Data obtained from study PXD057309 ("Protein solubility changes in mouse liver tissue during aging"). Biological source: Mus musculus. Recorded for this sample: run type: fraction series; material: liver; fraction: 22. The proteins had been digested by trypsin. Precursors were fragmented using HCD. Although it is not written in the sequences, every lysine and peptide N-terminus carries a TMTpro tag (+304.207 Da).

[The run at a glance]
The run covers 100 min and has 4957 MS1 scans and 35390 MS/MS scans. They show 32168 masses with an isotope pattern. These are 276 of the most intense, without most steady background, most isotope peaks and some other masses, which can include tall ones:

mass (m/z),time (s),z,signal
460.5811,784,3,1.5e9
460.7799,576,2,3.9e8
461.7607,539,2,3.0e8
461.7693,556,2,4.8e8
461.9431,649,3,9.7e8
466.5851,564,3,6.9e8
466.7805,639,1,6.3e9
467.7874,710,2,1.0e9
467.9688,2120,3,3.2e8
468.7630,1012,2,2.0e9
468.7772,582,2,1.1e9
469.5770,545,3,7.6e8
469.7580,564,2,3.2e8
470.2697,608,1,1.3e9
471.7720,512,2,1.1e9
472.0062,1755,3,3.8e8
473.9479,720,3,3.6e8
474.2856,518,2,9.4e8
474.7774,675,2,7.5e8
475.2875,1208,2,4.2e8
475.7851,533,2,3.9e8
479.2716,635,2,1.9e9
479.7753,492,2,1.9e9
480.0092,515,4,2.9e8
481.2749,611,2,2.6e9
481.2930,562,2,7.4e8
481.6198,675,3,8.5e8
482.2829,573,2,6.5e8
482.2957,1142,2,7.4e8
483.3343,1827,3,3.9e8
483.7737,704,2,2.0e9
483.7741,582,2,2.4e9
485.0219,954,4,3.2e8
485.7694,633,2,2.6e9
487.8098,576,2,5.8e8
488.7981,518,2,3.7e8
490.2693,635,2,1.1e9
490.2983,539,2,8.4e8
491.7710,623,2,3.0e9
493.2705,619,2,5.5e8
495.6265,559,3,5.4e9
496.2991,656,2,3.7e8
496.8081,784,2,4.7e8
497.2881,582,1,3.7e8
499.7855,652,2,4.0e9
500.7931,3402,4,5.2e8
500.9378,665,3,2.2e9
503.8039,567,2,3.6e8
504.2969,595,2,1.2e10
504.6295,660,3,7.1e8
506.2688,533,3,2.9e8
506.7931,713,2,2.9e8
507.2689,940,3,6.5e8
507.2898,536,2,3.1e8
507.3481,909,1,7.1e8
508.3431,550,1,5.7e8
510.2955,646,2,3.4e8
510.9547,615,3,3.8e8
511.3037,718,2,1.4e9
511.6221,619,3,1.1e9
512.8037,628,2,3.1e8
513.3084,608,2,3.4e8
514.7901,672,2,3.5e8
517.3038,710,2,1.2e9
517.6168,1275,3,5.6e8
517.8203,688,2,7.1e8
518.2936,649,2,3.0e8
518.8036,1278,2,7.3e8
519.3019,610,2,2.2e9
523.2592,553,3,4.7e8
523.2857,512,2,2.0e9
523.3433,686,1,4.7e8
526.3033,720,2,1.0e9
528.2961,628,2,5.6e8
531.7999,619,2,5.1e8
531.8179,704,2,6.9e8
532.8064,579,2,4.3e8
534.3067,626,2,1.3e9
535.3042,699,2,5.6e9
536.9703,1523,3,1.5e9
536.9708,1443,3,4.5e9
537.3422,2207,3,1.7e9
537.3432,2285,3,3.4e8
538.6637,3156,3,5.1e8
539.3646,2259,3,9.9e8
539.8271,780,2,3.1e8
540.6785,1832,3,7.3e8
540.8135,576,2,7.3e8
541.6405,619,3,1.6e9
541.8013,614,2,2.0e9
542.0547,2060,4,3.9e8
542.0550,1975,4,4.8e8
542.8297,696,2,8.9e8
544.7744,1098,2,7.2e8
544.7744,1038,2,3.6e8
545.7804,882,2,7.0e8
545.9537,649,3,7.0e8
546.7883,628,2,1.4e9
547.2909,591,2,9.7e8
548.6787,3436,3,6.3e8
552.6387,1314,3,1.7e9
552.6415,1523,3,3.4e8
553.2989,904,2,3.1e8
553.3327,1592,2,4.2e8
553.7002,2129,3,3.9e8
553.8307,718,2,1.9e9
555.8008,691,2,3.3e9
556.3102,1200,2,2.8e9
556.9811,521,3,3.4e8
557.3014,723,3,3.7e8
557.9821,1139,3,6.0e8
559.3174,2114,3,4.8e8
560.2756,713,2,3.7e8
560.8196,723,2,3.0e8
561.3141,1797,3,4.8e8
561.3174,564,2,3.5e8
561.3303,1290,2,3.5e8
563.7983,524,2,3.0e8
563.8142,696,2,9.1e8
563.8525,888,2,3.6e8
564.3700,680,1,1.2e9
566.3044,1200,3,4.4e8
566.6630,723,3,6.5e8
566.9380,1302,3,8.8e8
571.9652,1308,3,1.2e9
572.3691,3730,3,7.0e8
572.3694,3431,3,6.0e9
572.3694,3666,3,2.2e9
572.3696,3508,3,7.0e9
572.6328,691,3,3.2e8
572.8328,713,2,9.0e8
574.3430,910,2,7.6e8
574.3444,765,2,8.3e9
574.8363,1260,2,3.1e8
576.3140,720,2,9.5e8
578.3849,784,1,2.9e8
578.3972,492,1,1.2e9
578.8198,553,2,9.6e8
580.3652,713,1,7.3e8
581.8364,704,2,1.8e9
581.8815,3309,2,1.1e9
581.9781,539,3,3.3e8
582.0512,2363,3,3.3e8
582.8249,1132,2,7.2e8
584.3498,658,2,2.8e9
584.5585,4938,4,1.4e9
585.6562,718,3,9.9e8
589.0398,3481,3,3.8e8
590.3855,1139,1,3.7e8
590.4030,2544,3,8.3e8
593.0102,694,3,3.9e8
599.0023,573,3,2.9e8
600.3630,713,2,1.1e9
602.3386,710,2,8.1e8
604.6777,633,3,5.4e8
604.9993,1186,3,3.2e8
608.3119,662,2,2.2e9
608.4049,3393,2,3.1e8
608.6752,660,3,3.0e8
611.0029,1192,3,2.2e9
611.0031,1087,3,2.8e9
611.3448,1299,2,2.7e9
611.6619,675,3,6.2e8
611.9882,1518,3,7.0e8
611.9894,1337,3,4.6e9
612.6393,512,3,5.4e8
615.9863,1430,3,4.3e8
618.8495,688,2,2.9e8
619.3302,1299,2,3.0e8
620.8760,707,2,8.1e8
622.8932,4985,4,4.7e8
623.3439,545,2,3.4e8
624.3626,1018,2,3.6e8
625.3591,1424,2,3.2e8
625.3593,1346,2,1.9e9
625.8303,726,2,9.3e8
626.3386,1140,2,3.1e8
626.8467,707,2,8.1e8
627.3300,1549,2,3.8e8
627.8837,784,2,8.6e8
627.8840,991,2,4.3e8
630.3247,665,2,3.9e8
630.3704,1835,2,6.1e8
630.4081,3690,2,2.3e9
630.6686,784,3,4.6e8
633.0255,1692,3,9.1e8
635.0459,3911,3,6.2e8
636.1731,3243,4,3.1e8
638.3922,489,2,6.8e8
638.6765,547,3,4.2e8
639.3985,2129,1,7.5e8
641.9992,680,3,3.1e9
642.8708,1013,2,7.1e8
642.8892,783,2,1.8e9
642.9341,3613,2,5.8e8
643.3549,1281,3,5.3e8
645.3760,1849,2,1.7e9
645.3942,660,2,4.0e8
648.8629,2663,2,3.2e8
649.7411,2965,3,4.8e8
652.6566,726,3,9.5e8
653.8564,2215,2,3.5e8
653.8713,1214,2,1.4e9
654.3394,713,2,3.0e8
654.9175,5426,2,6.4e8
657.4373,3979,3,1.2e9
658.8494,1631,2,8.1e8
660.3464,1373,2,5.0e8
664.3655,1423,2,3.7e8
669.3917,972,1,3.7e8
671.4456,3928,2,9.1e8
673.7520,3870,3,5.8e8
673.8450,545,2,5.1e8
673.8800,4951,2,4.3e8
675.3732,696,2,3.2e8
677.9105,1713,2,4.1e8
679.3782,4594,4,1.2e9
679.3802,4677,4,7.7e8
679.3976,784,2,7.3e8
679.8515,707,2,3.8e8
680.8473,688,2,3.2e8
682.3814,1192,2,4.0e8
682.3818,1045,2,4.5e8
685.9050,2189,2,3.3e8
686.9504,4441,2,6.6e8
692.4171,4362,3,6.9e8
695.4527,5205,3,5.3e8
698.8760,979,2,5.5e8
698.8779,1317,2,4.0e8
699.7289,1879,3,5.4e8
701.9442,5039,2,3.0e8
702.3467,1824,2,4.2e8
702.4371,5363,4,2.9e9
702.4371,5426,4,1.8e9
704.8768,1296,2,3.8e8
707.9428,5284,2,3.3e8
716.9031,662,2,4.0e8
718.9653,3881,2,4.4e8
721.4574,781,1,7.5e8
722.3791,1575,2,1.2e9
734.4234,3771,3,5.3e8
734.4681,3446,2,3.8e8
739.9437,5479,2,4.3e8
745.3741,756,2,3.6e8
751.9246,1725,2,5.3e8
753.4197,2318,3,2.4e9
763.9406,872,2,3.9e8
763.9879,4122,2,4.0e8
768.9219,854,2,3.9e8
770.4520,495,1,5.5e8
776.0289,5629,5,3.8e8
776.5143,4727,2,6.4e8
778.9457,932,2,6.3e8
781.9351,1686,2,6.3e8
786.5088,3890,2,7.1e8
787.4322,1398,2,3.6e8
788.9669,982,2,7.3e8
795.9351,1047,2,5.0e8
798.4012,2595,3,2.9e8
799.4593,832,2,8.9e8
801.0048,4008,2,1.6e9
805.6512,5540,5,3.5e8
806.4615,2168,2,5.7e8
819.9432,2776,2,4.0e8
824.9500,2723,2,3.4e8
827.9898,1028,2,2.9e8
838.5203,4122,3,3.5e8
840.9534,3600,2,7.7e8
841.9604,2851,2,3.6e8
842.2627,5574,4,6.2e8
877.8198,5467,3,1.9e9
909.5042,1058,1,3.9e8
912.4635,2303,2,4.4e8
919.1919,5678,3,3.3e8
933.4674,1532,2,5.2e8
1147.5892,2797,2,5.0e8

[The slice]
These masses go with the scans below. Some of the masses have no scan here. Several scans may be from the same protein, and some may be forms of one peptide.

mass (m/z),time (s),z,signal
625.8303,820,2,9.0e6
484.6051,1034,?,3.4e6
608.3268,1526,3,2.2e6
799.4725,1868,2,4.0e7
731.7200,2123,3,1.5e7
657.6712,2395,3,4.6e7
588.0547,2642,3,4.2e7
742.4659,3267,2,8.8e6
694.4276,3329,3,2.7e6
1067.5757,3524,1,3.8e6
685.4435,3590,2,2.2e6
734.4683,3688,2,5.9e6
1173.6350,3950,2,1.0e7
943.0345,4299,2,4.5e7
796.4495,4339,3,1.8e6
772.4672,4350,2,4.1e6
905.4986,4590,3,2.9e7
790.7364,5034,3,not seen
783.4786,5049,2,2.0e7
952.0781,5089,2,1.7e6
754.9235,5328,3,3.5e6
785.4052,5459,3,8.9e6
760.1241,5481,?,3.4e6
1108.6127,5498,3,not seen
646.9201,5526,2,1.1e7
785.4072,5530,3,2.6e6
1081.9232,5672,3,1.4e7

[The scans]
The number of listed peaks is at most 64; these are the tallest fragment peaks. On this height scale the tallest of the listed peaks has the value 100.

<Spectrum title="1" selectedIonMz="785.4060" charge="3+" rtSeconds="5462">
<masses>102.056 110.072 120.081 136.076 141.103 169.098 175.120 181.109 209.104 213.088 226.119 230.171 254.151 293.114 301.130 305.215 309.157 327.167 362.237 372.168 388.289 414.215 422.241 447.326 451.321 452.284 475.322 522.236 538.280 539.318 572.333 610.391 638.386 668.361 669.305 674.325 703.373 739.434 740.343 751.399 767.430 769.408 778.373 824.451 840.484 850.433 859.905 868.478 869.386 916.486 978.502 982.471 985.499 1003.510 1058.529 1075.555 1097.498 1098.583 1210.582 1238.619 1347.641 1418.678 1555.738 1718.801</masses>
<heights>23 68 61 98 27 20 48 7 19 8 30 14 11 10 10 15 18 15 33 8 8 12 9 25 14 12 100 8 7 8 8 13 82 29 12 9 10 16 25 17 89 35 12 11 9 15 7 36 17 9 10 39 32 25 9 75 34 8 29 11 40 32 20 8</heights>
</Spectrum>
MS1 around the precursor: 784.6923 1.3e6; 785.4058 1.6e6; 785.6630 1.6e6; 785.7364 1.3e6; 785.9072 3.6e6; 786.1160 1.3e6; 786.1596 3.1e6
Proposed peptide: FSETFSLYPQFMFHLR 99%
Peak identities: 102.056 -> imm E; 110.072 -> imm H; 120.081 -> imm F; 136.076 -> imm Y; 175.120 -> y1; 305.215 -> whole tag; 452.284 -> b1; 538.280 -> y8^2; 539.318 -> b2; 572.333 -> y4; 668.361 -> b3; 703.373 -> y5; 751.399 -> b4-H2O; 769.408 -> b4; 978.502 -> y7; 985.499 -> b6-H2O; 1003.510 -> b6; 1058.529 -> y8-NH3; 1075.555 -> y8; 1098.583 -> b7-H2O; 1238.619 -> y9

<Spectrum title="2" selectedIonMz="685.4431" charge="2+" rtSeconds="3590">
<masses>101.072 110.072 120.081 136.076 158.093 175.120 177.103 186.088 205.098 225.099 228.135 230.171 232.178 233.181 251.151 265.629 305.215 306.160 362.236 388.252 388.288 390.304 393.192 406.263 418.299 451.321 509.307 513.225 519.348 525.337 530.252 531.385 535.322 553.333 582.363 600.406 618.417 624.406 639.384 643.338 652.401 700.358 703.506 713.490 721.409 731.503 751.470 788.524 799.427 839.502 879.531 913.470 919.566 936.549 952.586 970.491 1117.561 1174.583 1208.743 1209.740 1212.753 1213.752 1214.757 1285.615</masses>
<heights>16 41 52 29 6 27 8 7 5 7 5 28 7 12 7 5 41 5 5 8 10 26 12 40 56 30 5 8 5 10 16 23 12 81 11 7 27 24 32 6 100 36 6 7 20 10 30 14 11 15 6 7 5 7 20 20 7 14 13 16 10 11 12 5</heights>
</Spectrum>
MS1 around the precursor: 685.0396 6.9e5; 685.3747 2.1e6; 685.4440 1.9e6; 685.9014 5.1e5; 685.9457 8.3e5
Proposed peptide: LLSLGMK 50%; alternatively ILSLGMK 50%
Peak identities (top candidate): 305.215 -> whole tag; 390.304 -> a1; 418.299 -> b1; 451.321 -> y1; 531.385 -> b2; 582.363 -> y2; 600.406 -> b3-H2O; 618.417 -> b3; 639.384 -> y3; 703.506 -> a4; 713.490 -> b4-H2O; 731.503 -> b4; 788.524 -> b5; 839.502 -> y5; 919.566 -> b6; 952.586 -> y6

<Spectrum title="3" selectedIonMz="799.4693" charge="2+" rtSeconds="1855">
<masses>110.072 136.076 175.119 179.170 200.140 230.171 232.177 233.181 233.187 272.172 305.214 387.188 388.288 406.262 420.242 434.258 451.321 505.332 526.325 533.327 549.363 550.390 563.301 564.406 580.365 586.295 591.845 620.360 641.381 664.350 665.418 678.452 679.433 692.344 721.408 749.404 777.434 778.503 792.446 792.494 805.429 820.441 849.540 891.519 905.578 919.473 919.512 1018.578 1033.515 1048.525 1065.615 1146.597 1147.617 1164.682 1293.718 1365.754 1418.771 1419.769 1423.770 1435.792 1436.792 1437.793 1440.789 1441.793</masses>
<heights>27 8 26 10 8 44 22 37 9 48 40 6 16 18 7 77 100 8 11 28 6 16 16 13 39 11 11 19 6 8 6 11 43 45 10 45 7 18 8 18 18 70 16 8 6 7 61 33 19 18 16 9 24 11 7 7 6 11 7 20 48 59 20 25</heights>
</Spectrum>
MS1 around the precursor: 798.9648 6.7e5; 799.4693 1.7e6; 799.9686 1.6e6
Proposed peptide: EVSEAVVEK 99%
Peak identities: 305.214 -> whole tag; 387.188 -> int(VSEA); 406.262 -> a1; 434.258 -> b1; 451.321 -> y1; 505.332 -> a2; 533.327 -> b2; 580.365 -> y2; 620.360 -> b3; 679.433 -> y3; 721.408 -> a4; 749.404 -> b4; 778.503 -> y4; 792.446 -> a5; 820.441 -> b5; 849.540 -> y5; 891.519 -> a6; 919.512 -> b6; 1018.578 -> b7; 1065.615 -> y7; 1147.617 -> b8; 1164.682 -> y8

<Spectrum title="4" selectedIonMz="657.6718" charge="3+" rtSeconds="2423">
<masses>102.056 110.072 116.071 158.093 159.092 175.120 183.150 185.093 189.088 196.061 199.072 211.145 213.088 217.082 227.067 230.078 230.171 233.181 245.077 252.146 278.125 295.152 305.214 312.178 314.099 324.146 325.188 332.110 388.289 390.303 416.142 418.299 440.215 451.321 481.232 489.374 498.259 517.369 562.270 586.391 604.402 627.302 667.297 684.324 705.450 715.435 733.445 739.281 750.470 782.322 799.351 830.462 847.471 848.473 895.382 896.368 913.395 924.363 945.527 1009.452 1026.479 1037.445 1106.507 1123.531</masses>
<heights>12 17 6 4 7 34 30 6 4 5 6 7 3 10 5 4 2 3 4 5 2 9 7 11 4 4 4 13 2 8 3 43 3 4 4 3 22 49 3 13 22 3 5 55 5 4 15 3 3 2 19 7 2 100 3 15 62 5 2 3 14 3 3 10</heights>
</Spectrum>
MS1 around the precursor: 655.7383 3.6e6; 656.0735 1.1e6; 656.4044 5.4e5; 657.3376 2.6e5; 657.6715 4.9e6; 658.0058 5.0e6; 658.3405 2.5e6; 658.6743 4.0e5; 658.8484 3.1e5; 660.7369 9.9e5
Proposed peptide: LVSEDPINDGEWHR 99%
Peak identities: 102.056 -> imm E; 110.072 -> imm H; 158.093 -> y1-NH3; 159.092 -> imm W; 175.120 -> y1; 183.150 -> int(PI-CO); 185.093 -> int(DP-CO); 189.088 -> int(SE-CO); 199.072 -> int(SE-H2O); 211.145 -> int(PI); 213.088 -> int(DP); 217.082 -> int(SE); 227.067 -> int(ED-H2O); 230.078 -> int(ND); 245.077 -> int(ED); 295.152 -> y2-NH3; 305.214 -> whole tag; 312.178 -> y2; 314.099 -> int(SED-H2O); 324.146 -> int(WH); 325.188 -> int(PIN); 332.110 -> int(SED); 390.303 -> a1; 416.142 -> int(NDGE); 418.299 -> b1; 440.215 -> int(DPIN); 481.232 -> y3-NH3; 489.374 -> a2; 498.259 -> y3; 517.369 -> b2; 562.270 -> y9^2; 586.391 -> b3-H2O; 604.402 -> b3; 627.302 -> y4; 667.297 -> y5-NH3; 684.324 -> y5; 705.450 -> a4; 715.435 -> b4-H2O; 733.445 -> b4; 782.322 -> y6-NH3; 799.351 -> y6; 830.462 -> b5-H2O; 848.473 -> b5; 895.382 -> y7-H2O; 896.368 -> y7-NH3; 913.395 -> y7; 945.527 -> b6; 1009.452 -> y8-NH3; 1026.479 -> y8; 1106.507 -> y9-NH3; 1123.531 -> y9

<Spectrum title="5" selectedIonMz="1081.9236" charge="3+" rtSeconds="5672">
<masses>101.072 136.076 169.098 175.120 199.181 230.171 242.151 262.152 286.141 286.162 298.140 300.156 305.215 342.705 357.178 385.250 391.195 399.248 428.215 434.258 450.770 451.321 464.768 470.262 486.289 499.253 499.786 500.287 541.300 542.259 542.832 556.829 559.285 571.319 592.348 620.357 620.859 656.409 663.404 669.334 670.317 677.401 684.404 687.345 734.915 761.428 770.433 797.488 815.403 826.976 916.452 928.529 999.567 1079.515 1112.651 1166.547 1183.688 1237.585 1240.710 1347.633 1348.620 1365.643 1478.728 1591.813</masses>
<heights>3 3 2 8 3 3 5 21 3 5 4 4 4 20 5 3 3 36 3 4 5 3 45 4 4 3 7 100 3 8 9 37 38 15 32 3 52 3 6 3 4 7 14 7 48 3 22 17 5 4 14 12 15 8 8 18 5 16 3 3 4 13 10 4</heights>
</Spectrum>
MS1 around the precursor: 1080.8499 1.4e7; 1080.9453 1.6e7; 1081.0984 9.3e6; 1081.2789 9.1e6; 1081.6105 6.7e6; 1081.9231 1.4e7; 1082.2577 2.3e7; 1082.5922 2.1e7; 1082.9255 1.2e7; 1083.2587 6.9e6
Proposed peptide: EHLLMALAGIDALLIQASYTQQPAESR 99%
Peak identities: 101.072 -> imm Q; 136.076 -> imm Y; 169.098 -> int(PA); 175.120 -> y1; 242.151 -> int(IQ); 262.152 -> y2; 286.141 -> int(GID); 286.162 -> b2^2; 298.140 -> int(PAE); 300.156 -> int(IDA); 305.215 -> whole tag; 342.705 -> b3^2; 357.178 -> int(AGID); 391.195 -> y3; 399.248 -> b4^2; 434.258 -> b1; 464.768 -> b5^2; 500.287 -> b6^2; 542.259 -> y5-NH3; 556.829 -> b7^2; 559.285 -> y5; 571.319 -> b2; 592.348 -> b8^2; 620.859 -> b9^2; 656.409 -> a3; 669.334 -> y6-H2O; 670.317 -> y6-NH3; 677.401 -> b10^2; 684.404 -> b3; 687.345 -> y6; 734.915 -> b11^2; 761.428 -> b12-H2O^2; 770.433 -> b12^2; 797.488 -> b4; 815.403 -> y7; 826.976 -> b13^2; 916.452 -> y8; 928.529 -> b5; 999.567 -> b6; 1079.515 -> y9; 1112.651 -> b7; 1166.547 -> y10; 1183.688 -> b8; 1237.585 -> y11; 1240.710 -> b9; 1347.633 -> y12-H2O; 1348.620 -> y12-NH3; 1365.643 -> y12; 1478.728 -> y13; 1591.813 -> y14

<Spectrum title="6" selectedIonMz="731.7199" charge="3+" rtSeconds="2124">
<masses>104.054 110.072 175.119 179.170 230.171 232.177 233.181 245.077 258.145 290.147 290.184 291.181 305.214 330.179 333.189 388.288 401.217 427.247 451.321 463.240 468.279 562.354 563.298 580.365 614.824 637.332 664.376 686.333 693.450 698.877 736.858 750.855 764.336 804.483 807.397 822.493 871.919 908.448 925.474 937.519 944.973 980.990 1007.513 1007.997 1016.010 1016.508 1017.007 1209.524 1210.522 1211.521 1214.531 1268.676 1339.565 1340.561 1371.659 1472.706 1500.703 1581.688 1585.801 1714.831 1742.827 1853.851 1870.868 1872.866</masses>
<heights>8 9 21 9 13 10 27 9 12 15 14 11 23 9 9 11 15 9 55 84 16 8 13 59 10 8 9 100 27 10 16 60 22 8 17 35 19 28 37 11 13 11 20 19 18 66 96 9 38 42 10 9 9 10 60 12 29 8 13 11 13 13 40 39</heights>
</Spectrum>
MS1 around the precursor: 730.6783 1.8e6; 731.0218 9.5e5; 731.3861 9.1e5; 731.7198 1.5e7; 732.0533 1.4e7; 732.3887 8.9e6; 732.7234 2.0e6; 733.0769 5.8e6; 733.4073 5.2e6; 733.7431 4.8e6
Proposed peptide: YGREDVTMDEIEK 99%
Peak identities: 104.054 -> imm M; 245.077 -> int(ED); 305.214 -> whole tag; 451.321 -> y1; 463.240 -> b5^2; 468.279 -> b1; 562.354 -> y2-H2O; 563.298 -> b7^2; 580.365 -> y2; 664.376 -> b3-NH3; 686.333 -> b9^2; 693.450 -> y3; 750.855 -> b10^2; 804.483 -> y4-H2O; 807.397 -> b11^2; 822.493 -> y4; 871.919 -> b12^2; 908.448 -> b5-NH3; 925.474 -> b5; 937.519 -> y5; 1007.513 -> b6-NH3; 1268.676 -> y8; 1371.659 -> b9; 1472.706 -> a10; 1500.703 -> b10; 1714.831 -> a12; 1742.827 -> b12

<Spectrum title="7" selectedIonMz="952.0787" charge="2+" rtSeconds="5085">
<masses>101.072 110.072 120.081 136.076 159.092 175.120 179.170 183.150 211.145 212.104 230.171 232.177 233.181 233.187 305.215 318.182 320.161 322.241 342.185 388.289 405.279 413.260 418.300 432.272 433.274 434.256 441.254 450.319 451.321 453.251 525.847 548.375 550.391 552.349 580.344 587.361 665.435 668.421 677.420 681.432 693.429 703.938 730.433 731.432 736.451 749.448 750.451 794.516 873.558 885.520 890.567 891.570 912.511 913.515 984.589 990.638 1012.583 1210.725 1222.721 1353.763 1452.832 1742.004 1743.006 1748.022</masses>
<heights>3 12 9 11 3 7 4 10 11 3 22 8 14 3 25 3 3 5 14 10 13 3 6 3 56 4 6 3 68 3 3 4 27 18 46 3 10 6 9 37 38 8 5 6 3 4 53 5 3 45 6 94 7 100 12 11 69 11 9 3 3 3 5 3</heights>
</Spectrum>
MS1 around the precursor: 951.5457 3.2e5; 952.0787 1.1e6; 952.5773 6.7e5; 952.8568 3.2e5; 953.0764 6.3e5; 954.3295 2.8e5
Proposed peptide: QFLGYVPIMVK 99%
Peak identities: 101.072 -> imm Q; 120.081 -> imm F; 136.076 -> imm Y; 183.150 -> int(PI-CO); 211.145 -> int(PI); 305.215 -> whole tag; 318.182 -> int(FLG); 320.161 -> int(GYV); 342.185 -> int(PIM); 405.279 -> a1; 433.274 -> b1; 441.254 -> int(VPIM); 451.321 -> y1; 550.391 -> y2; 552.349 -> a2; 580.344 -> b2; 665.435 -> a3; 681.432 -> y3; 693.429 -> b3; 750.451 -> b4; 794.516 -> y4; 885.520 -> a5; 891.570 -> y5; 913.515 -> b5; 984.589 -> a6; 990.638 -> y6; 1012.583 -> b6; 1210.725 -> y8; 1222.721 -> b8; 1353.763 -> b9; 1452.832 -> b10

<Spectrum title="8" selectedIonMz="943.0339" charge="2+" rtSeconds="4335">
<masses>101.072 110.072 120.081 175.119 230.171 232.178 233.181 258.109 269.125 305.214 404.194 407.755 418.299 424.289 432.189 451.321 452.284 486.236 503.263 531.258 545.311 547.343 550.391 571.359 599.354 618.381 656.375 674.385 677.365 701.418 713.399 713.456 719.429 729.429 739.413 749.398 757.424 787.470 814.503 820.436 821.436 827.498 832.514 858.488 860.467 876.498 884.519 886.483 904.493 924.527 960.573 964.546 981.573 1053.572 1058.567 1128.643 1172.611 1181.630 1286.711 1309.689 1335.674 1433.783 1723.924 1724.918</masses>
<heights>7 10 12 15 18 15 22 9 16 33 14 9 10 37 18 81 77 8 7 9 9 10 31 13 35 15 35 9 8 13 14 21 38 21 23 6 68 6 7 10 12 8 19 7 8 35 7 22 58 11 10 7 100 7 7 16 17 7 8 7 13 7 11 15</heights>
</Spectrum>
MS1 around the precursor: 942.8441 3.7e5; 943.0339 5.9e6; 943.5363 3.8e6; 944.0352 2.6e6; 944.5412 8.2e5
Proposed peptide: FFGTFPGNYVK 99%
Peak identities: 120.081 -> imm F; 269.125 -> int(PGN); 305.214 -> whole tag; 424.289 -> a1; 432.189 -> int(PGNY); 451.321 -> y1; 452.284 -> b1; 531.258 -> int(PGNYV); 550.391 -> y2; 571.359 -> a2; 599.354 -> b2; 656.375 -> b3; 713.456 -> y3; 729.429 -> a4; 739.413 -> b4-H2O; 757.424 -> b4; 827.498 -> y4; 876.498 -> a5; 884.519 -> y5; 886.483 -> b5-H2O; 904.493 -> b5; 964.546 -> y6-NH3; 981.573 -> y6; 1058.567 -> b7; 1128.643 -> y7; 1172.611 -> b8; 1286.711 -> y9; 1335.674 -> b9; 1433.783 -> y10

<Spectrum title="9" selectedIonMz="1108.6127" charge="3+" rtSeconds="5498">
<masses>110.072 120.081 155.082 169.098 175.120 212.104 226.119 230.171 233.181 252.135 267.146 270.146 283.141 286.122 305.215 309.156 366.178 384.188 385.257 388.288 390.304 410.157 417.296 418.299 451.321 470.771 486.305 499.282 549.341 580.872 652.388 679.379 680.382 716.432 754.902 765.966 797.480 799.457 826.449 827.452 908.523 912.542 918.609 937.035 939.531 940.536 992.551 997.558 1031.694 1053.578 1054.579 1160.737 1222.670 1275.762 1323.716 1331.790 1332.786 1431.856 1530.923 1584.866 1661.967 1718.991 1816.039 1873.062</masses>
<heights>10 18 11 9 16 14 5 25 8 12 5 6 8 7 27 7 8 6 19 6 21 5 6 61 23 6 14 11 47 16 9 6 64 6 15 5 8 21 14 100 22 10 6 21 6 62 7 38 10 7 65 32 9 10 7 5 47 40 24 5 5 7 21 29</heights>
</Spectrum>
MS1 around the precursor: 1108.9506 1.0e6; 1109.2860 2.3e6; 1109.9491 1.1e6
Proposed peptide: IMMFIGGPATQGPGMVVGDELKTPIR 99%
Peak identities: 120.081 -> imm F; 155.082 -> int(GP); 169.098 -> int(PA); 175.120 -> y1; 212.104 -> int(GGP); 226.119 -> int(GPA); 252.135 -> int(PAT-H2O); 270.146 -> int(PAT); 283.141 -> int(QGP); 286.122 -> int(PGM); 305.215 -> whole tag; 384.188 -> int(TQGP); 385.257 -> y3; 390.304 -> a1; 410.157 -> int(MMF); 418.299 -> b1; 486.305 -> y4; 549.341 -> b2; 580.872 -> y7^2; 652.388 -> a3; 680.382 -> b3; 716.432 -> y10^2; 765.966 -> y11^2; 799.457 -> a4; 827.452 -> b4; 908.523 -> y14^2; 912.542 -> a5; 918.609 -> y5; 937.035 -> y15^2; 940.536 -> b5; 992.551 -> y16-NH3^2; 997.558 -> b6; 1031.694 -> y6; 1054.579 -> b7; 1160.737 -> y7; 1222.670 -> b9; 1275.762 -> y8; 1323.716 -> b10; 1332.786 -> y9; 1431.856 -> y10; 1530.923 -> y11; 1661.967 -> y12; 1718.991 -> y13; 1816.039 -> y14; 1873.062 -> y15

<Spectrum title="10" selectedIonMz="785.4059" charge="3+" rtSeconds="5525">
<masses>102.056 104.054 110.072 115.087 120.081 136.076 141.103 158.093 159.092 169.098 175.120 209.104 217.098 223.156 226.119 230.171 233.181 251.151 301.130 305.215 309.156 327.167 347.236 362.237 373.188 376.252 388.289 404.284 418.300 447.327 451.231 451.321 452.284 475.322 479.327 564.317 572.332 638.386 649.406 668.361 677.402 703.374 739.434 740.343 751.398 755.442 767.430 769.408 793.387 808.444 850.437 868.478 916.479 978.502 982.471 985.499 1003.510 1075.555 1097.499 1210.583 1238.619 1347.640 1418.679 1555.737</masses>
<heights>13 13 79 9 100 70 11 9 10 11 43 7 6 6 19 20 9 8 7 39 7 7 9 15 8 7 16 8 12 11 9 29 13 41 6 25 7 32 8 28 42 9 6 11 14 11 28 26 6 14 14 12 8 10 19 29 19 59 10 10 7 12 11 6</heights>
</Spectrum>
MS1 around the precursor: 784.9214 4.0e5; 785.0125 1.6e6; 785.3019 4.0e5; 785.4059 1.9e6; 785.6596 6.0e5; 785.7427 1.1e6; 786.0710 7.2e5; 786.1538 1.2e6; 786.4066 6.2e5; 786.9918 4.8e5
Same precursor as scan 1. Shared peaks include that scan's b4, b6, y1, y4, y5, y7, y8 and y9.
Proposed peptide: FSETFSLYPQFMFHLR 99%
Peak identities: 102.056 -> imm E; 104.054 -> imm M; 110.072 -> imm H; 120.081 -> imm F; 136.076 -> imm Y; 158.093 -> y1-NH3; 175.120 -> y1; 223.156 -> int(HL-CO); 226.119 -> int(PQ); 251.151 -> int(HL); 305.215 -> whole tag; 373.188 -> int(PQF); 452.284 -> b1; 572.332 -> y4; 668.361 -> b3; 703.374 -> y5; 751.398 -> b4-H2O; 769.408 -> b4; 850.437 -> y6; 916.479 -> b5; 978.502 -> y7; 985.499 -> b6-H2O; 1003.510 -> b6; 1075.555 -> y8; 1238.619 -> y9

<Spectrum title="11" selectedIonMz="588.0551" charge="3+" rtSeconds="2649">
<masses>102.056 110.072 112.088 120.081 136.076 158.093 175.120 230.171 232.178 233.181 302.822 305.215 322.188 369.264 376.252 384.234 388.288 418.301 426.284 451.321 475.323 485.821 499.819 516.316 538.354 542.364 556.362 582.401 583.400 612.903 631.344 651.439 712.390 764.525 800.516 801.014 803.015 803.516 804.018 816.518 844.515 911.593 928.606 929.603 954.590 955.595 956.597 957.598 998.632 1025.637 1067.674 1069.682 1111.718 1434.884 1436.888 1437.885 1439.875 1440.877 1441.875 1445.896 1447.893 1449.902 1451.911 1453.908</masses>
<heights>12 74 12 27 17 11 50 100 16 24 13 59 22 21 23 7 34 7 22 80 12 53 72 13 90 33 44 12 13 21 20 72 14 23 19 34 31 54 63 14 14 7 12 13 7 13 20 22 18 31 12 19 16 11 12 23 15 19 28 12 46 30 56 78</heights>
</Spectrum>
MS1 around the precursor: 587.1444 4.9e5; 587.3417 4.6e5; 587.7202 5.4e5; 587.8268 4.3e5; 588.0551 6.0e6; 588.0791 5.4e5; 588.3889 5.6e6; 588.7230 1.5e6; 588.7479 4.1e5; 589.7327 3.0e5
Proposed peptide: KNFILSK 99%
Peak identities: 120.081 -> imm F; 305.215 -> whole tag; 369.264 -> b1^2; 426.284 -> b2^2; 451.321 -> y1; 499.819 -> b3^2; 538.354 -> y2; 556.362 -> b4^2; 612.903 -> b5^2; 651.439 -> y3; 764.525 -> y4; 911.593 -> y5; 998.632 -> b3; 1025.637 -> y6; 1111.718 -> b4

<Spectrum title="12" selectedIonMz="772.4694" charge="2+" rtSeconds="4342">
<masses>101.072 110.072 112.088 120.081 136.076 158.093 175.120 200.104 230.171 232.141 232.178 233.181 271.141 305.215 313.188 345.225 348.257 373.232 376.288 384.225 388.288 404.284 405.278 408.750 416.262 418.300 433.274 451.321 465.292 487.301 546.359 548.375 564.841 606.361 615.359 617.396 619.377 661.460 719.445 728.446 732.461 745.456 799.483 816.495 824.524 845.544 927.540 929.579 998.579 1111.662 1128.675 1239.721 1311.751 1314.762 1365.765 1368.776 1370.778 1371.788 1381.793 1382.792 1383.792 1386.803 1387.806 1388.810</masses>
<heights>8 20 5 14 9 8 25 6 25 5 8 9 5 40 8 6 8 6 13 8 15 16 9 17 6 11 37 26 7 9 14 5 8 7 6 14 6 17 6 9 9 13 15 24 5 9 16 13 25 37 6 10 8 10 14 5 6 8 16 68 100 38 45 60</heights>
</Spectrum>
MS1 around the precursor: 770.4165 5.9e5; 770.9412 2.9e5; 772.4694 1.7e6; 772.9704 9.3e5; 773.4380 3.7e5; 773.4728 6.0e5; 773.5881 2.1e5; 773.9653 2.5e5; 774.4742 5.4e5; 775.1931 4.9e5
Proposed peptide: QLAQALQAALGR 99%
Peak identities: 101.072 -> imm Q; 112.088 -> imm R-NH3; 158.093 -> y1-NH3; 175.120 -> y1; 232.141 -> y2; 271.141 -> int(AQA); 305.215 -> whole tag; 313.188 -> int(LAQ); 345.225 -> y3; 384.225 -> int(LAQA); 405.278 -> a1; 416.262 -> y4; 433.274 -> b1; 487.301 -> y5; 546.359 -> b2; 615.359 -> y6; 617.396 -> b3; 728.446 -> y7; 745.456 -> b4; 799.483 -> y8; 816.495 -> b5; 927.540 -> y9; 929.579 -> b6; 998.579 -> y10; 1111.662 -> y11; 1128.675 -> b8

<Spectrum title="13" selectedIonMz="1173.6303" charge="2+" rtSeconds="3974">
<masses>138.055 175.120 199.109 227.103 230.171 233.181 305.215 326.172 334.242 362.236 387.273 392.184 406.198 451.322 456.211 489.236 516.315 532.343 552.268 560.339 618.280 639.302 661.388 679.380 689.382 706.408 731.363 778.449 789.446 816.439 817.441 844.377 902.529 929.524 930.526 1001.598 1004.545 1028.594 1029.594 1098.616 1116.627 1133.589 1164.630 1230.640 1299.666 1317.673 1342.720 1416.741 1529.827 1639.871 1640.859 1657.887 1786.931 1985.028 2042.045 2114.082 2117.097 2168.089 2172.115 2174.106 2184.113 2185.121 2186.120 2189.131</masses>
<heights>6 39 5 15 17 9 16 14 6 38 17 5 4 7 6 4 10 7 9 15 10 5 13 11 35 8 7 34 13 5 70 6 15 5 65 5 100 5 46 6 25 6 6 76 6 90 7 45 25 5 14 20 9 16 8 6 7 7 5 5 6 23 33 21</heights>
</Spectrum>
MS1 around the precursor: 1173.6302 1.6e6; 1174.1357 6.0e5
Proposed peptide: GPTEQLVSPEPEVYEIVR 99%
Peak identities: 175.120 -> y1; 199.109 -> int(PT); 227.103 -> int(PE); 305.215 -> whole tag; 326.172 -> int(PEV); 334.242 -> a1; 362.236 -> b1; 387.273 -> y3; 392.184 -> int(EVY); 406.198 -> int(YEI); 456.211 -> int(PTEQ); 489.236 -> int(PEVY); 516.315 -> y4; 532.343 -> a3; 552.268 -> int(PEPEV); 560.339 -> b3; 618.280 -> int(PEVYE); 661.388 -> a4; 679.380 -> y5; 689.382 -> b4; 731.363 -> int(PEVYEI); 778.449 -> y6; 789.446 -> a5; 817.441 -> b5; 902.529 -> a6; 930.526 -> b6; 1001.598 -> a7; 1004.545 -> y8; 1029.594 -> b7; 1098.616 -> b8-H2O; 1116.627 -> b8; 1133.589 -> y9; 1164.630 -> p-H2O^2; 1230.640 -> y10; 1299.666 -> y11-H2O; 1317.673 -> y11; 1342.720 -> b10; 1416.741 -> y12; 1529.827 -> y13; 1639.871 -> y14-H2O; 1640.859 -> y14-NH3; 1657.887 -> y14; 1786.931 -> y15; 1985.028 -> y17

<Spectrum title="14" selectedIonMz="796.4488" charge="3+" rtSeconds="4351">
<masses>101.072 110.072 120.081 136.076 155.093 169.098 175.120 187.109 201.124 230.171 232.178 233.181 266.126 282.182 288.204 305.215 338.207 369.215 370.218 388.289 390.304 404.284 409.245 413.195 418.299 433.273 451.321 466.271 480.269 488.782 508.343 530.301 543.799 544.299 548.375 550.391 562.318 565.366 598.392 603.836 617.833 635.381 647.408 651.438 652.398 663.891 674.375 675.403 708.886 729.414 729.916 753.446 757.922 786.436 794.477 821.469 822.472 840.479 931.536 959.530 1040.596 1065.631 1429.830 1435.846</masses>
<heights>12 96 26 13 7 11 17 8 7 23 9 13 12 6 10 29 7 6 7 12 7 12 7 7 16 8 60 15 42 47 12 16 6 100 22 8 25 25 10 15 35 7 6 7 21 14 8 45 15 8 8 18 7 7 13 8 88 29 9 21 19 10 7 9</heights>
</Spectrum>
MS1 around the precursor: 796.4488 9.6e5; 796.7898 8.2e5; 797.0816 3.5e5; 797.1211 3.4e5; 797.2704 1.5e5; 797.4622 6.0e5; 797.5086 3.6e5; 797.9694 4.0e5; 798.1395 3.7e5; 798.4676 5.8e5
Proposed peptide: QELFHQFISLSTSGGK 99%
Peak identities: 101.072 -> imm Q; 110.072 -> imm H; 120.081 -> imm F; 201.124 -> int(IS); 266.126 -> int(HQ); 305.215 -> whole tag; 413.195 -> int(FHQ); 433.273 -> b1; 451.321 -> y1; 480.269 -> b5^2; 508.343 -> y2; 544.299 -> b6^2; 562.318 -> b2; 565.366 -> y3; 617.833 -> b7^2; 647.408 -> a3; 652.398 -> y4; 674.375 -> b8^2; 675.403 -> b3; 708.886 -> b9-H2O^2; 753.446 -> y5; 794.477 -> a4; 822.472 -> b4; 840.479 -> y6; 931.536 -> a5; 959.530 -> b5; 1040.596 -> y8

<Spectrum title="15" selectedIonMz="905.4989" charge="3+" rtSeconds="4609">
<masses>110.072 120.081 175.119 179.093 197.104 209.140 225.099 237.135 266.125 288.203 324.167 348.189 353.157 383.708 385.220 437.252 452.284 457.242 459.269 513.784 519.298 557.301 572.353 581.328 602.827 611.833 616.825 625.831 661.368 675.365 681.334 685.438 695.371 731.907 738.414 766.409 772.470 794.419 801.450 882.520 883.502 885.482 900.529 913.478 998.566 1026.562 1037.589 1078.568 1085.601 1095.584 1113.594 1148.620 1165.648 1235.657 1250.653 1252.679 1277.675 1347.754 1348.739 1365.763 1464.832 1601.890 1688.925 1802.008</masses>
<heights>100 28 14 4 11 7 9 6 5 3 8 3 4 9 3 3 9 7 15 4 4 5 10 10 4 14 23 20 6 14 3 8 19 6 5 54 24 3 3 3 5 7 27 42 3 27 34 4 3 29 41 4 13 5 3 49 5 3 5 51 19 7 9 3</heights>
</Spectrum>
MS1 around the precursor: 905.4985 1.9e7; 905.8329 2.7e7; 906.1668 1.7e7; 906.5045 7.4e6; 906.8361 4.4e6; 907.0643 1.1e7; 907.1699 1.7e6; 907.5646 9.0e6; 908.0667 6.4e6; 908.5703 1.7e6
Proposed peptide: FENAFLSHVISQHQSLLGNIR 99%
Peak identities: 110.072 -> imm H; 120.081 -> imm F; 175.119 -> y1; 197.104 -> int(SH-CO); 209.140 -> int(HV-CO); 225.099 -> int(SH); 237.135 -> int(HV); 266.125 -> int(QH); 288.203 -> y2; 324.167 -> int(SHV); 353.157 -> int(SQH); 385.220 -> y3-NH3; 437.252 -> int(LSHV); 452.284 -> b1; 459.269 -> y4; 519.298 -> y9^2; 572.353 -> y5; 581.328 -> b2; 616.825 -> b8-H2O^2; 625.831 -> b8^2; 675.365 -> b9^2; 685.438 -> y6; 695.371 -> b3; 731.907 -> b10^2; 738.414 -> a4; 766.409 -> b4; 772.470 -> y7; 801.450 -> y14^2; 882.520 -> y8-H2O; 883.502 -> y8-NH3; 885.482 -> a5; 900.529 -> y8; 913.478 -> b5; 998.566 -> a6; 1026.562 -> b6; 1037.589 -> y9; 1085.601 -> a7; 1095.584 -> b7-H2O; 1113.594 -> b7; 1148.620 -> y10-NH3; 1165.648 -> y10; 1235.657 -> y11-NH3; 1250.653 -> b8; 1252.679 -> y11; 1347.754 -> y12-H2O; 1348.739 -> y12-NH3; 1365.763 -> y12; 1464.832 -> y13; 1601.890 -> y14; 1688.925 -> y15; 1802.008 -> y16

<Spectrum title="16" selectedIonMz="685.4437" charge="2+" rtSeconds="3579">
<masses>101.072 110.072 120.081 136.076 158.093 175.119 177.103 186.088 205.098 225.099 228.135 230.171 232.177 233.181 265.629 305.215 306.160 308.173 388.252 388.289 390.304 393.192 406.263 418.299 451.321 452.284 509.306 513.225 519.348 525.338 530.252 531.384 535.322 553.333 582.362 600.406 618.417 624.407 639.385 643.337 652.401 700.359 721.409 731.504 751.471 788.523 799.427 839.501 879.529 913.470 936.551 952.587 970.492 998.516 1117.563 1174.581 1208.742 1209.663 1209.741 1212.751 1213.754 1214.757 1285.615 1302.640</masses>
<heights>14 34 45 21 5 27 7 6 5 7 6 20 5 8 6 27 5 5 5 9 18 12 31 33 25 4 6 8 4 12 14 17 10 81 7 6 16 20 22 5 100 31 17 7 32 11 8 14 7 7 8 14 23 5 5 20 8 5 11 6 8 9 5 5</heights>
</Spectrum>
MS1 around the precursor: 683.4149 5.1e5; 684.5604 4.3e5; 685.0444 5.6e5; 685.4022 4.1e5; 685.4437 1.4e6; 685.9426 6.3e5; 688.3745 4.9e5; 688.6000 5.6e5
Proposed peptide: LLSLGMK 50%; alternatively ILSLGMK 50%
Peak identities (top candidate): 305.215 -> whole tag; 390.304 -> a1; 418.299 -> b1; 451.321 -> y1; 531.384 -> b2; 582.362 -> y2; 600.406 -> b3-H2O; 618.417 -> b3; 639.385 -> y3; 731.504 -> b4; 788.523 -> b5; 839.501 -> y5; 952.587 -> y6

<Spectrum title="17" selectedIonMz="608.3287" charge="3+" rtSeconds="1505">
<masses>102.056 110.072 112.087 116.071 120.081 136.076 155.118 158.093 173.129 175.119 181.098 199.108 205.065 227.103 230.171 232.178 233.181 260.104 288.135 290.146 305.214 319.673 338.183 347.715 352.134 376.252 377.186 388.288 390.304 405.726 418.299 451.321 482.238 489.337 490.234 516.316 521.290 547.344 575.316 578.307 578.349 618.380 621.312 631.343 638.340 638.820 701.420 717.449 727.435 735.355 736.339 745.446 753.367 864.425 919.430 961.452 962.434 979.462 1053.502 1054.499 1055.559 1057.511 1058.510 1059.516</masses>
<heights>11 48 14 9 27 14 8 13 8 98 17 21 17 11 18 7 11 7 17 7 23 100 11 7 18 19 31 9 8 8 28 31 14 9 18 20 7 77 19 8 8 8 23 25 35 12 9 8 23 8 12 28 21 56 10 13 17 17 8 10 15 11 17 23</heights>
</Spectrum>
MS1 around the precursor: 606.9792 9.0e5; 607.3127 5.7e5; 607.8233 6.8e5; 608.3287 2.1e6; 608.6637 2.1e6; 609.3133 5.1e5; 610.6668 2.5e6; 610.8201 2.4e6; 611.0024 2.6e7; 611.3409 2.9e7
Proposed peptide: LEPTVPEDSGRYR 99%
Peak identities: 102.056 -> imm E; 112.087 -> imm R-NH3; 136.076 -> imm Y; 158.093 -> y1-NH3; 175.119 -> y1; 181.098 -> int(PT-H2O); 199.108 -> int(PT); 227.103 -> int(EP); 305.214 -> whole tag; 319.673 -> y5^2; 338.183 -> y2; 377.186 -> y6^2; 390.304 -> a1; 418.299 -> b1; 490.234 -> y8^2; 547.344 -> b2; 621.312 -> y5-NH3; 638.340 -> y5; 638.820 -> y11^2; 717.449 -> a4; 727.435 -> b4-H2O; 735.355 -> y6-H2O; 736.339 -> y6-NH3; 745.446 -> b4; 753.367 -> y6; 961.452 -> y8-H2O; 962.434 -> y8-NH3; 979.462 -> y8

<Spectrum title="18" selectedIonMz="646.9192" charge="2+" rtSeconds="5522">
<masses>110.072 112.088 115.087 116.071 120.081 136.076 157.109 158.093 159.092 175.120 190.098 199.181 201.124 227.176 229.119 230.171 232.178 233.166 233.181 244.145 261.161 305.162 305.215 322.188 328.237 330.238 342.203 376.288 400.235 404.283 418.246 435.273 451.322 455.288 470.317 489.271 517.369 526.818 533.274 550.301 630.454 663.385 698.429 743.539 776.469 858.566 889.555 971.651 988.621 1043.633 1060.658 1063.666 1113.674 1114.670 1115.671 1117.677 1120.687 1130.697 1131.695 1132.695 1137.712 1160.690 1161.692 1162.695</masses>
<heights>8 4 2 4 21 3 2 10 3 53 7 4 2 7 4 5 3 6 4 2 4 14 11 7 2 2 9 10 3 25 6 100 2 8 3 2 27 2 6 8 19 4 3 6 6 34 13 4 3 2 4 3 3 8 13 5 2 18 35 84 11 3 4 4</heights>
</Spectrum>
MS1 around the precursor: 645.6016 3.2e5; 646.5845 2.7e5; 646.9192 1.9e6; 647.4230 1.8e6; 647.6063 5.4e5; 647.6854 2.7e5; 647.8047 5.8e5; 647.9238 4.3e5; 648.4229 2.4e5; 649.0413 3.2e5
Proposed peptide: VIILDLFR 99%
Peak identities: 112.088 -> imm R-NH3; 120.081 -> imm F; 157.109 -> y1-H2O; 158.093 -> y1-NH3; 175.120 -> y1; 199.181 -> int(II-CO); 201.124 -> int(LD-CO); 227.176 -> int(II); 229.119 -> int(LD); 233.166 -> int(LF-CO); 261.161 -> int(LF); 305.162 -> y2-NH3; 305.215 -> whole tag; 322.188 -> y2; 342.203 -> int(ILD); 376.288 -> a1; 404.283 -> b1; 418.246 -> y3-NH3; 435.273 -> y3; 455.288 -> int(IILD); 489.271 -> int(LDLF); 517.369 -> b2; 533.274 -> y4-NH3; 550.301 -> y4; 630.454 -> b3; 663.385 -> y5; 743.539 -> b4; 776.469 -> y6; 858.566 -> b5; 889.555 -> y7; 971.651 -> b6

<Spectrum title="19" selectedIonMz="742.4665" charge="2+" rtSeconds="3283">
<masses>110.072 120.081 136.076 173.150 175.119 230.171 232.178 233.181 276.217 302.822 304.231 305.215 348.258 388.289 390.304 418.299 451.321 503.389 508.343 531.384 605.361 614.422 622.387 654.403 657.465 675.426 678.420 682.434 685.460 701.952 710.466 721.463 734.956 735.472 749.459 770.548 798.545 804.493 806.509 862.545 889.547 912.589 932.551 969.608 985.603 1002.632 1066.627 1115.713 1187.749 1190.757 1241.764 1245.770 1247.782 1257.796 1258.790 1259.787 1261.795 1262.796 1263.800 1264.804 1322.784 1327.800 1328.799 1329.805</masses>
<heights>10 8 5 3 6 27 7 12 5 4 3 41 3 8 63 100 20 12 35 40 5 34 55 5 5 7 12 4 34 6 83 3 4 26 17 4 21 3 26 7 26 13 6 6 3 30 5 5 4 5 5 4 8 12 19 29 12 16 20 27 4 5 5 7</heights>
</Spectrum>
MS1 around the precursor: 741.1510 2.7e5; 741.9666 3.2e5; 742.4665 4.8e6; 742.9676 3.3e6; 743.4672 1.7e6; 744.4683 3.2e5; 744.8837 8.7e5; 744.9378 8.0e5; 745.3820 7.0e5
Proposed peptide: ILM[Oxidation]AINGK 99%
Peak identities: 305.215 -> whole tag; 390.304 -> a1; 418.299 -> b1; 451.321 -> y1; 503.389 -> a2; 508.343 -> y2; 531.384 -> b2; 605.361 -> y3-NH3; 614.422 -> b3-CH4SO; 622.387 -> y3; 678.420 -> b3; 685.460 -> b4-CH4SO; 710.466 -> p-CH4SO^2; 721.463 -> a4; 735.472 -> y4; 749.459 -> b4; 798.545 -> b5-CH4SO; 806.509 -> y5; 862.545 -> b5; 889.547 -> y6-CH4SO; 912.589 -> b6-CH4SO; 969.608 -> b7-CH4SO; 1002.632 -> y7-CH4SO; 1066.627 -> y7

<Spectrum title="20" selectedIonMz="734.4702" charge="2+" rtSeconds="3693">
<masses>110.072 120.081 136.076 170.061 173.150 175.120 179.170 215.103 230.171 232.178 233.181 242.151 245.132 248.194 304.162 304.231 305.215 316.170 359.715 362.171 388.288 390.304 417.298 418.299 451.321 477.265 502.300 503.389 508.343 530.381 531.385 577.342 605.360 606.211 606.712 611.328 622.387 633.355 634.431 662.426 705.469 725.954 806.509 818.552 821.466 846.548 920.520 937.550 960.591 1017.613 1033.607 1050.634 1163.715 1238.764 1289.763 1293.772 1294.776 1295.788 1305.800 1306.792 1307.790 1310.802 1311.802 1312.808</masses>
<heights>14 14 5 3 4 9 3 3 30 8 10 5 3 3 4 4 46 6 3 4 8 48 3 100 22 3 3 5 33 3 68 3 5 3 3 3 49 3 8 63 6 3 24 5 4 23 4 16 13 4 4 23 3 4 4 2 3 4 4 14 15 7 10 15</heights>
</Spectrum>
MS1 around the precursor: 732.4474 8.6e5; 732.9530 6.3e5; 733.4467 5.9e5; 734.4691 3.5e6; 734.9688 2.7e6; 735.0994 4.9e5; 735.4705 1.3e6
Relative to scan 19, this peptide measures about 15.99 Da lighter. Shared peaks include that scan's b1, b2, y1, y2, y3 and y5. Moved by the same mass: that scan's b3 to 662.426, b5 to 846.548, y7 to 1050.634.
Proposed peptide: ILMAINGK 99%
Peak identities: 245.132 -> int(LM); 305.215 -> whole tag; 316.170 -> int(LMA); 390.304 -> a1; 418.299 -> b1; 451.321 -> y1; 503.389 -> a2; 508.343 -> y2; 531.385 -> b2; 605.360 -> y3-NH3; 622.387 -> y3; 634.431 -> a3; 662.426 -> b3; 725.954 -> p-NH3^2; 806.509 -> y5; 818.552 -> a5; 846.548 -> b5; 920.520 -> y6-NH3; 937.550 -> y6; 960.591 -> b6; 1017.613 -> b7; 1033.607 -> y7-NH3; 1050.634 -> y7

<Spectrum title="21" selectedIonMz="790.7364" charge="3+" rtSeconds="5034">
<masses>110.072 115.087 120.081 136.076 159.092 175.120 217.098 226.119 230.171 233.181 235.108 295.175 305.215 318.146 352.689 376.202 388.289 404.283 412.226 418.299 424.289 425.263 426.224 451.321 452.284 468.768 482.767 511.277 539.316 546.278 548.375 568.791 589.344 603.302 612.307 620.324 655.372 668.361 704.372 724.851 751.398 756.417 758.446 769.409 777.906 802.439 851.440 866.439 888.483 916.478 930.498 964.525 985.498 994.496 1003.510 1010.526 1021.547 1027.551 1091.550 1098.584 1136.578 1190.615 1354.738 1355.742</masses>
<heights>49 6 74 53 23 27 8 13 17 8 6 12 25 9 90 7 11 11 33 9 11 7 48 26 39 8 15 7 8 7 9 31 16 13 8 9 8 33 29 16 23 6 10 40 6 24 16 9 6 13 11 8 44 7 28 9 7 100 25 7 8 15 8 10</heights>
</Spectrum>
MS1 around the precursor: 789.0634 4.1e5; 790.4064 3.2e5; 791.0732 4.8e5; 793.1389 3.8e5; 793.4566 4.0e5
Relative to scan 1, this peptide measures about 15.99 Da heavier. Recurring here: scan 1's b1, b2, b3, b4, b6 and y1. Shifted by that mass, divided by the ion's charge: that scan's y7 to 994.496, y8 to 1091.550, y8^2 to 546.278.
Proposed peptide: FSETFSLYPQFM[Oxidation]FHLR 99%
Peak identities: 110.072 -> imm H; 120.081 -> imm F; 136.076 -> imm Y; 175.120 -> y1; 305.215 -> whole tag; 424.289 -> a1; 425.263 -> y3; 452.284 -> b1; 539.316 -> b2; 546.278 -> y8^2; 655.372 -> y5-CH4SO; 668.361 -> b3; 751.398 -> b4-H2O; 769.409 -> b4; 802.439 -> y6-CH4SO; 866.439 -> y6; 888.483 -> a5; 916.478 -> b5; 930.498 -> y7-CH4SO; 985.498 -> b6-H2O; 994.496 -> y7; 1003.510 -> b6; 1027.551 -> y8-CH4SO; 1091.550 -> y8; 1098.584 -> b7-H2O; 1190.615 -> y9-CH4SO

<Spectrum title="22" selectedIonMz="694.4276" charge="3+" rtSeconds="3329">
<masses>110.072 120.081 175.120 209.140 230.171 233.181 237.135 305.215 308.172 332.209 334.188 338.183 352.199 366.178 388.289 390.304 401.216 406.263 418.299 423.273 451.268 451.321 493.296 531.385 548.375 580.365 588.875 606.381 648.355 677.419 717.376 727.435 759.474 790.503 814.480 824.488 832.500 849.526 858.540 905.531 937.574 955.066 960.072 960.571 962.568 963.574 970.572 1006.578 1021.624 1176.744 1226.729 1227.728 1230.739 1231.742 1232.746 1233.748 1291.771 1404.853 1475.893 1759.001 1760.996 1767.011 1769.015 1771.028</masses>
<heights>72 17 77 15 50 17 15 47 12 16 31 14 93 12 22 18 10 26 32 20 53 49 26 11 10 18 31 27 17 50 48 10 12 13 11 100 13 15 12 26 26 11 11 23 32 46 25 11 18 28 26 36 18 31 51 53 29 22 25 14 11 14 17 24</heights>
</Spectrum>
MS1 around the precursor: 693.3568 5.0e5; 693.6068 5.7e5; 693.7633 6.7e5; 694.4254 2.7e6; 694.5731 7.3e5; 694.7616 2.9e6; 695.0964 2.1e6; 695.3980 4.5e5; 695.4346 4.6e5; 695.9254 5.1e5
Proposed peptide: TSIAIDTIINQKR 99%
Peak identities: 175.120 -> y1; 305.215 -> whole tag; 406.263 -> b1; 493.296 -> b2; 580.365 -> y7-NH3^2; 588.875 -> y7^2; 606.381 -> b3; 677.419 -> b4; 790.503 -> b5; 832.500 -> y4-NH3; 849.526 -> y4; 905.531 -> b6; 1006.578 -> b7; 1176.744 -> y7; 1232.746 -> b9; 1233.748 -> b9 M+1; 1291.771 -> y8; 1404.853 -> y9; 1475.893 -> y10

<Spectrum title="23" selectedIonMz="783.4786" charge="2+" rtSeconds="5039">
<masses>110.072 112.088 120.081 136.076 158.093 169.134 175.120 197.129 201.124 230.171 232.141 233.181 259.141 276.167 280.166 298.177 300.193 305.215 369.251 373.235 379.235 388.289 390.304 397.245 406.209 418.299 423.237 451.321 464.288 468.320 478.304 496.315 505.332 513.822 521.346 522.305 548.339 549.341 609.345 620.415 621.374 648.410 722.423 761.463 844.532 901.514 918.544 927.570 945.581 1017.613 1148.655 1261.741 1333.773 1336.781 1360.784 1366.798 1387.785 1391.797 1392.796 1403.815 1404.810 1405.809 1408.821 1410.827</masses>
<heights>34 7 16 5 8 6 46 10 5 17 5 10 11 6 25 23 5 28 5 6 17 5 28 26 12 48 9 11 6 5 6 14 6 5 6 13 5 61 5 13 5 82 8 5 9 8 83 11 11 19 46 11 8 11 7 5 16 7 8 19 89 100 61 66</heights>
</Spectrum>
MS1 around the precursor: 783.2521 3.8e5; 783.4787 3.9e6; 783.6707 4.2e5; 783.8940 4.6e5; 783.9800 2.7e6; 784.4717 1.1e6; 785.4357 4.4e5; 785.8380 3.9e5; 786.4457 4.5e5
Proposed peptide: LMVPVTVVFTR 99%
Peak identities: 112.088 -> imm R-NH3; 120.081 -> imm F; 158.093 -> y1-NH3; 169.134 -> int(VP-CO); 175.120 -> y1; 197.129 -> int(VP); 201.124 -> int(VT); 259.141 -> y2-NH3; 276.167 -> y2; 280.166 -> int(PVT-H2O); 298.177 -> int(PVT); 300.193 -> int(VTV); 305.215 -> whole tag; 390.304 -> a1; 397.245 -> int(VPVT); 406.209 -> y3-NH3; 418.299 -> b1; 423.237 -> y3; 496.315 -> int(PVTVV); 521.346 -> a2; 522.305 -> y4; 549.341 -> b2; 620.415 -> a3; 621.374 -> y5; 648.410 -> b3; 722.423 -> y6; 844.532 -> b5; 901.514 -> y8-NH3; 918.544 -> y8; 927.570 -> b6-H2O; 945.581 -> b6; 1017.613 -> y9; 1148.655 -> y10

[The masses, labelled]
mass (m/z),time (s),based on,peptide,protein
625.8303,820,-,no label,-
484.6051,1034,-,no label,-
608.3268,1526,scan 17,LEPTVPEDSGRYR,Hspg2
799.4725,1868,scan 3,EVSEAVVEK,Hspg2
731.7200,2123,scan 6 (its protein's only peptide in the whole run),YGREDVTMDEIEK,Abcb1a (or a close relative) (rests on one peptide)
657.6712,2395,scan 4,LVSEDPINDGEWHR,a variant or close relative of Hspg2
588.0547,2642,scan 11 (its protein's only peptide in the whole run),KNFILSK,Rnf114 (rests on one peptide)
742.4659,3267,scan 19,ILM[Oxidation]AINGK,Pgrmc1
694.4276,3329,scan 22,TSIAIDTIINQKR,Atp5f1a
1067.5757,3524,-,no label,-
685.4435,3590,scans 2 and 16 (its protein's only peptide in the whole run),LLSLGMK (I or L uncertain),Syde2 (rests on one peptide)
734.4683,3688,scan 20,ILMAINGK,Pgrmc1
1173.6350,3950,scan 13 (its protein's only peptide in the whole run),GPTEQLVSPEPEVYEIVR,Ppm1b (rests on one peptide)
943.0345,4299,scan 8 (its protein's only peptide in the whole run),FFGTFPGNYVK,Sorbs2 (rests on one peptide)
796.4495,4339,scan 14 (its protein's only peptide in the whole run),QELFHQFISLSTSGGK,Heatr1 (rests on one peptide)
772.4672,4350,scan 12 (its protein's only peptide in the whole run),QLAQALQAALGR,Polrmt (rests on one peptide)
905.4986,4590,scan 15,FENAFLSHVISQHQSLLGNIR,Atp5f1a
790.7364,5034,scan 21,FSETFSLYPQFM[Oxidation]FHLR,Sec23a
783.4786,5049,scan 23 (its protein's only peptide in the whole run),LMVPVTVVFTR,Pigs (rests on one peptide)
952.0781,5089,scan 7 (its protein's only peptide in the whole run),QFLGYVPIMVK,Polr1b (rests on one peptide)
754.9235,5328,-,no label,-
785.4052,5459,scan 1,FSETFSLYPQFMFHLR,Sec23a
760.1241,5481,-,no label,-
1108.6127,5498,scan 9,IMMFIGGPATQGPGMVVGDELKTPIR,Sec23a
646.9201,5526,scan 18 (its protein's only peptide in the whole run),VIILDLFR,Slc22a4 (rests on one peptide)
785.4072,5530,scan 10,FSETFSLYPQFMFHLR,Sec23a
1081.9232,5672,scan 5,EHLLMALAGIDALLIQASYTQQPAESR,Hspg2

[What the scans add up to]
- Scans 1, 9, 10 and 21: 2 peptides of Protein transport protein Sec23A (Sec23a, Q01405). These scans cover residues 286-311 and 570-585 of its 765 residues.
- Scans 3, 4, 5 and 17: 4 peptides of Basement membrane-specific heparan sulfate proteoglycan core protein (Hspg2, Q05793) or of its close relatives.
- Scans 15 and 22: 2 peptides of ATP synthase F(1) complex subunit alpha, mitochondrial (Atp5f1a, Q03265). These scans cover residues 219-231 and 507-527 of its 553 residues.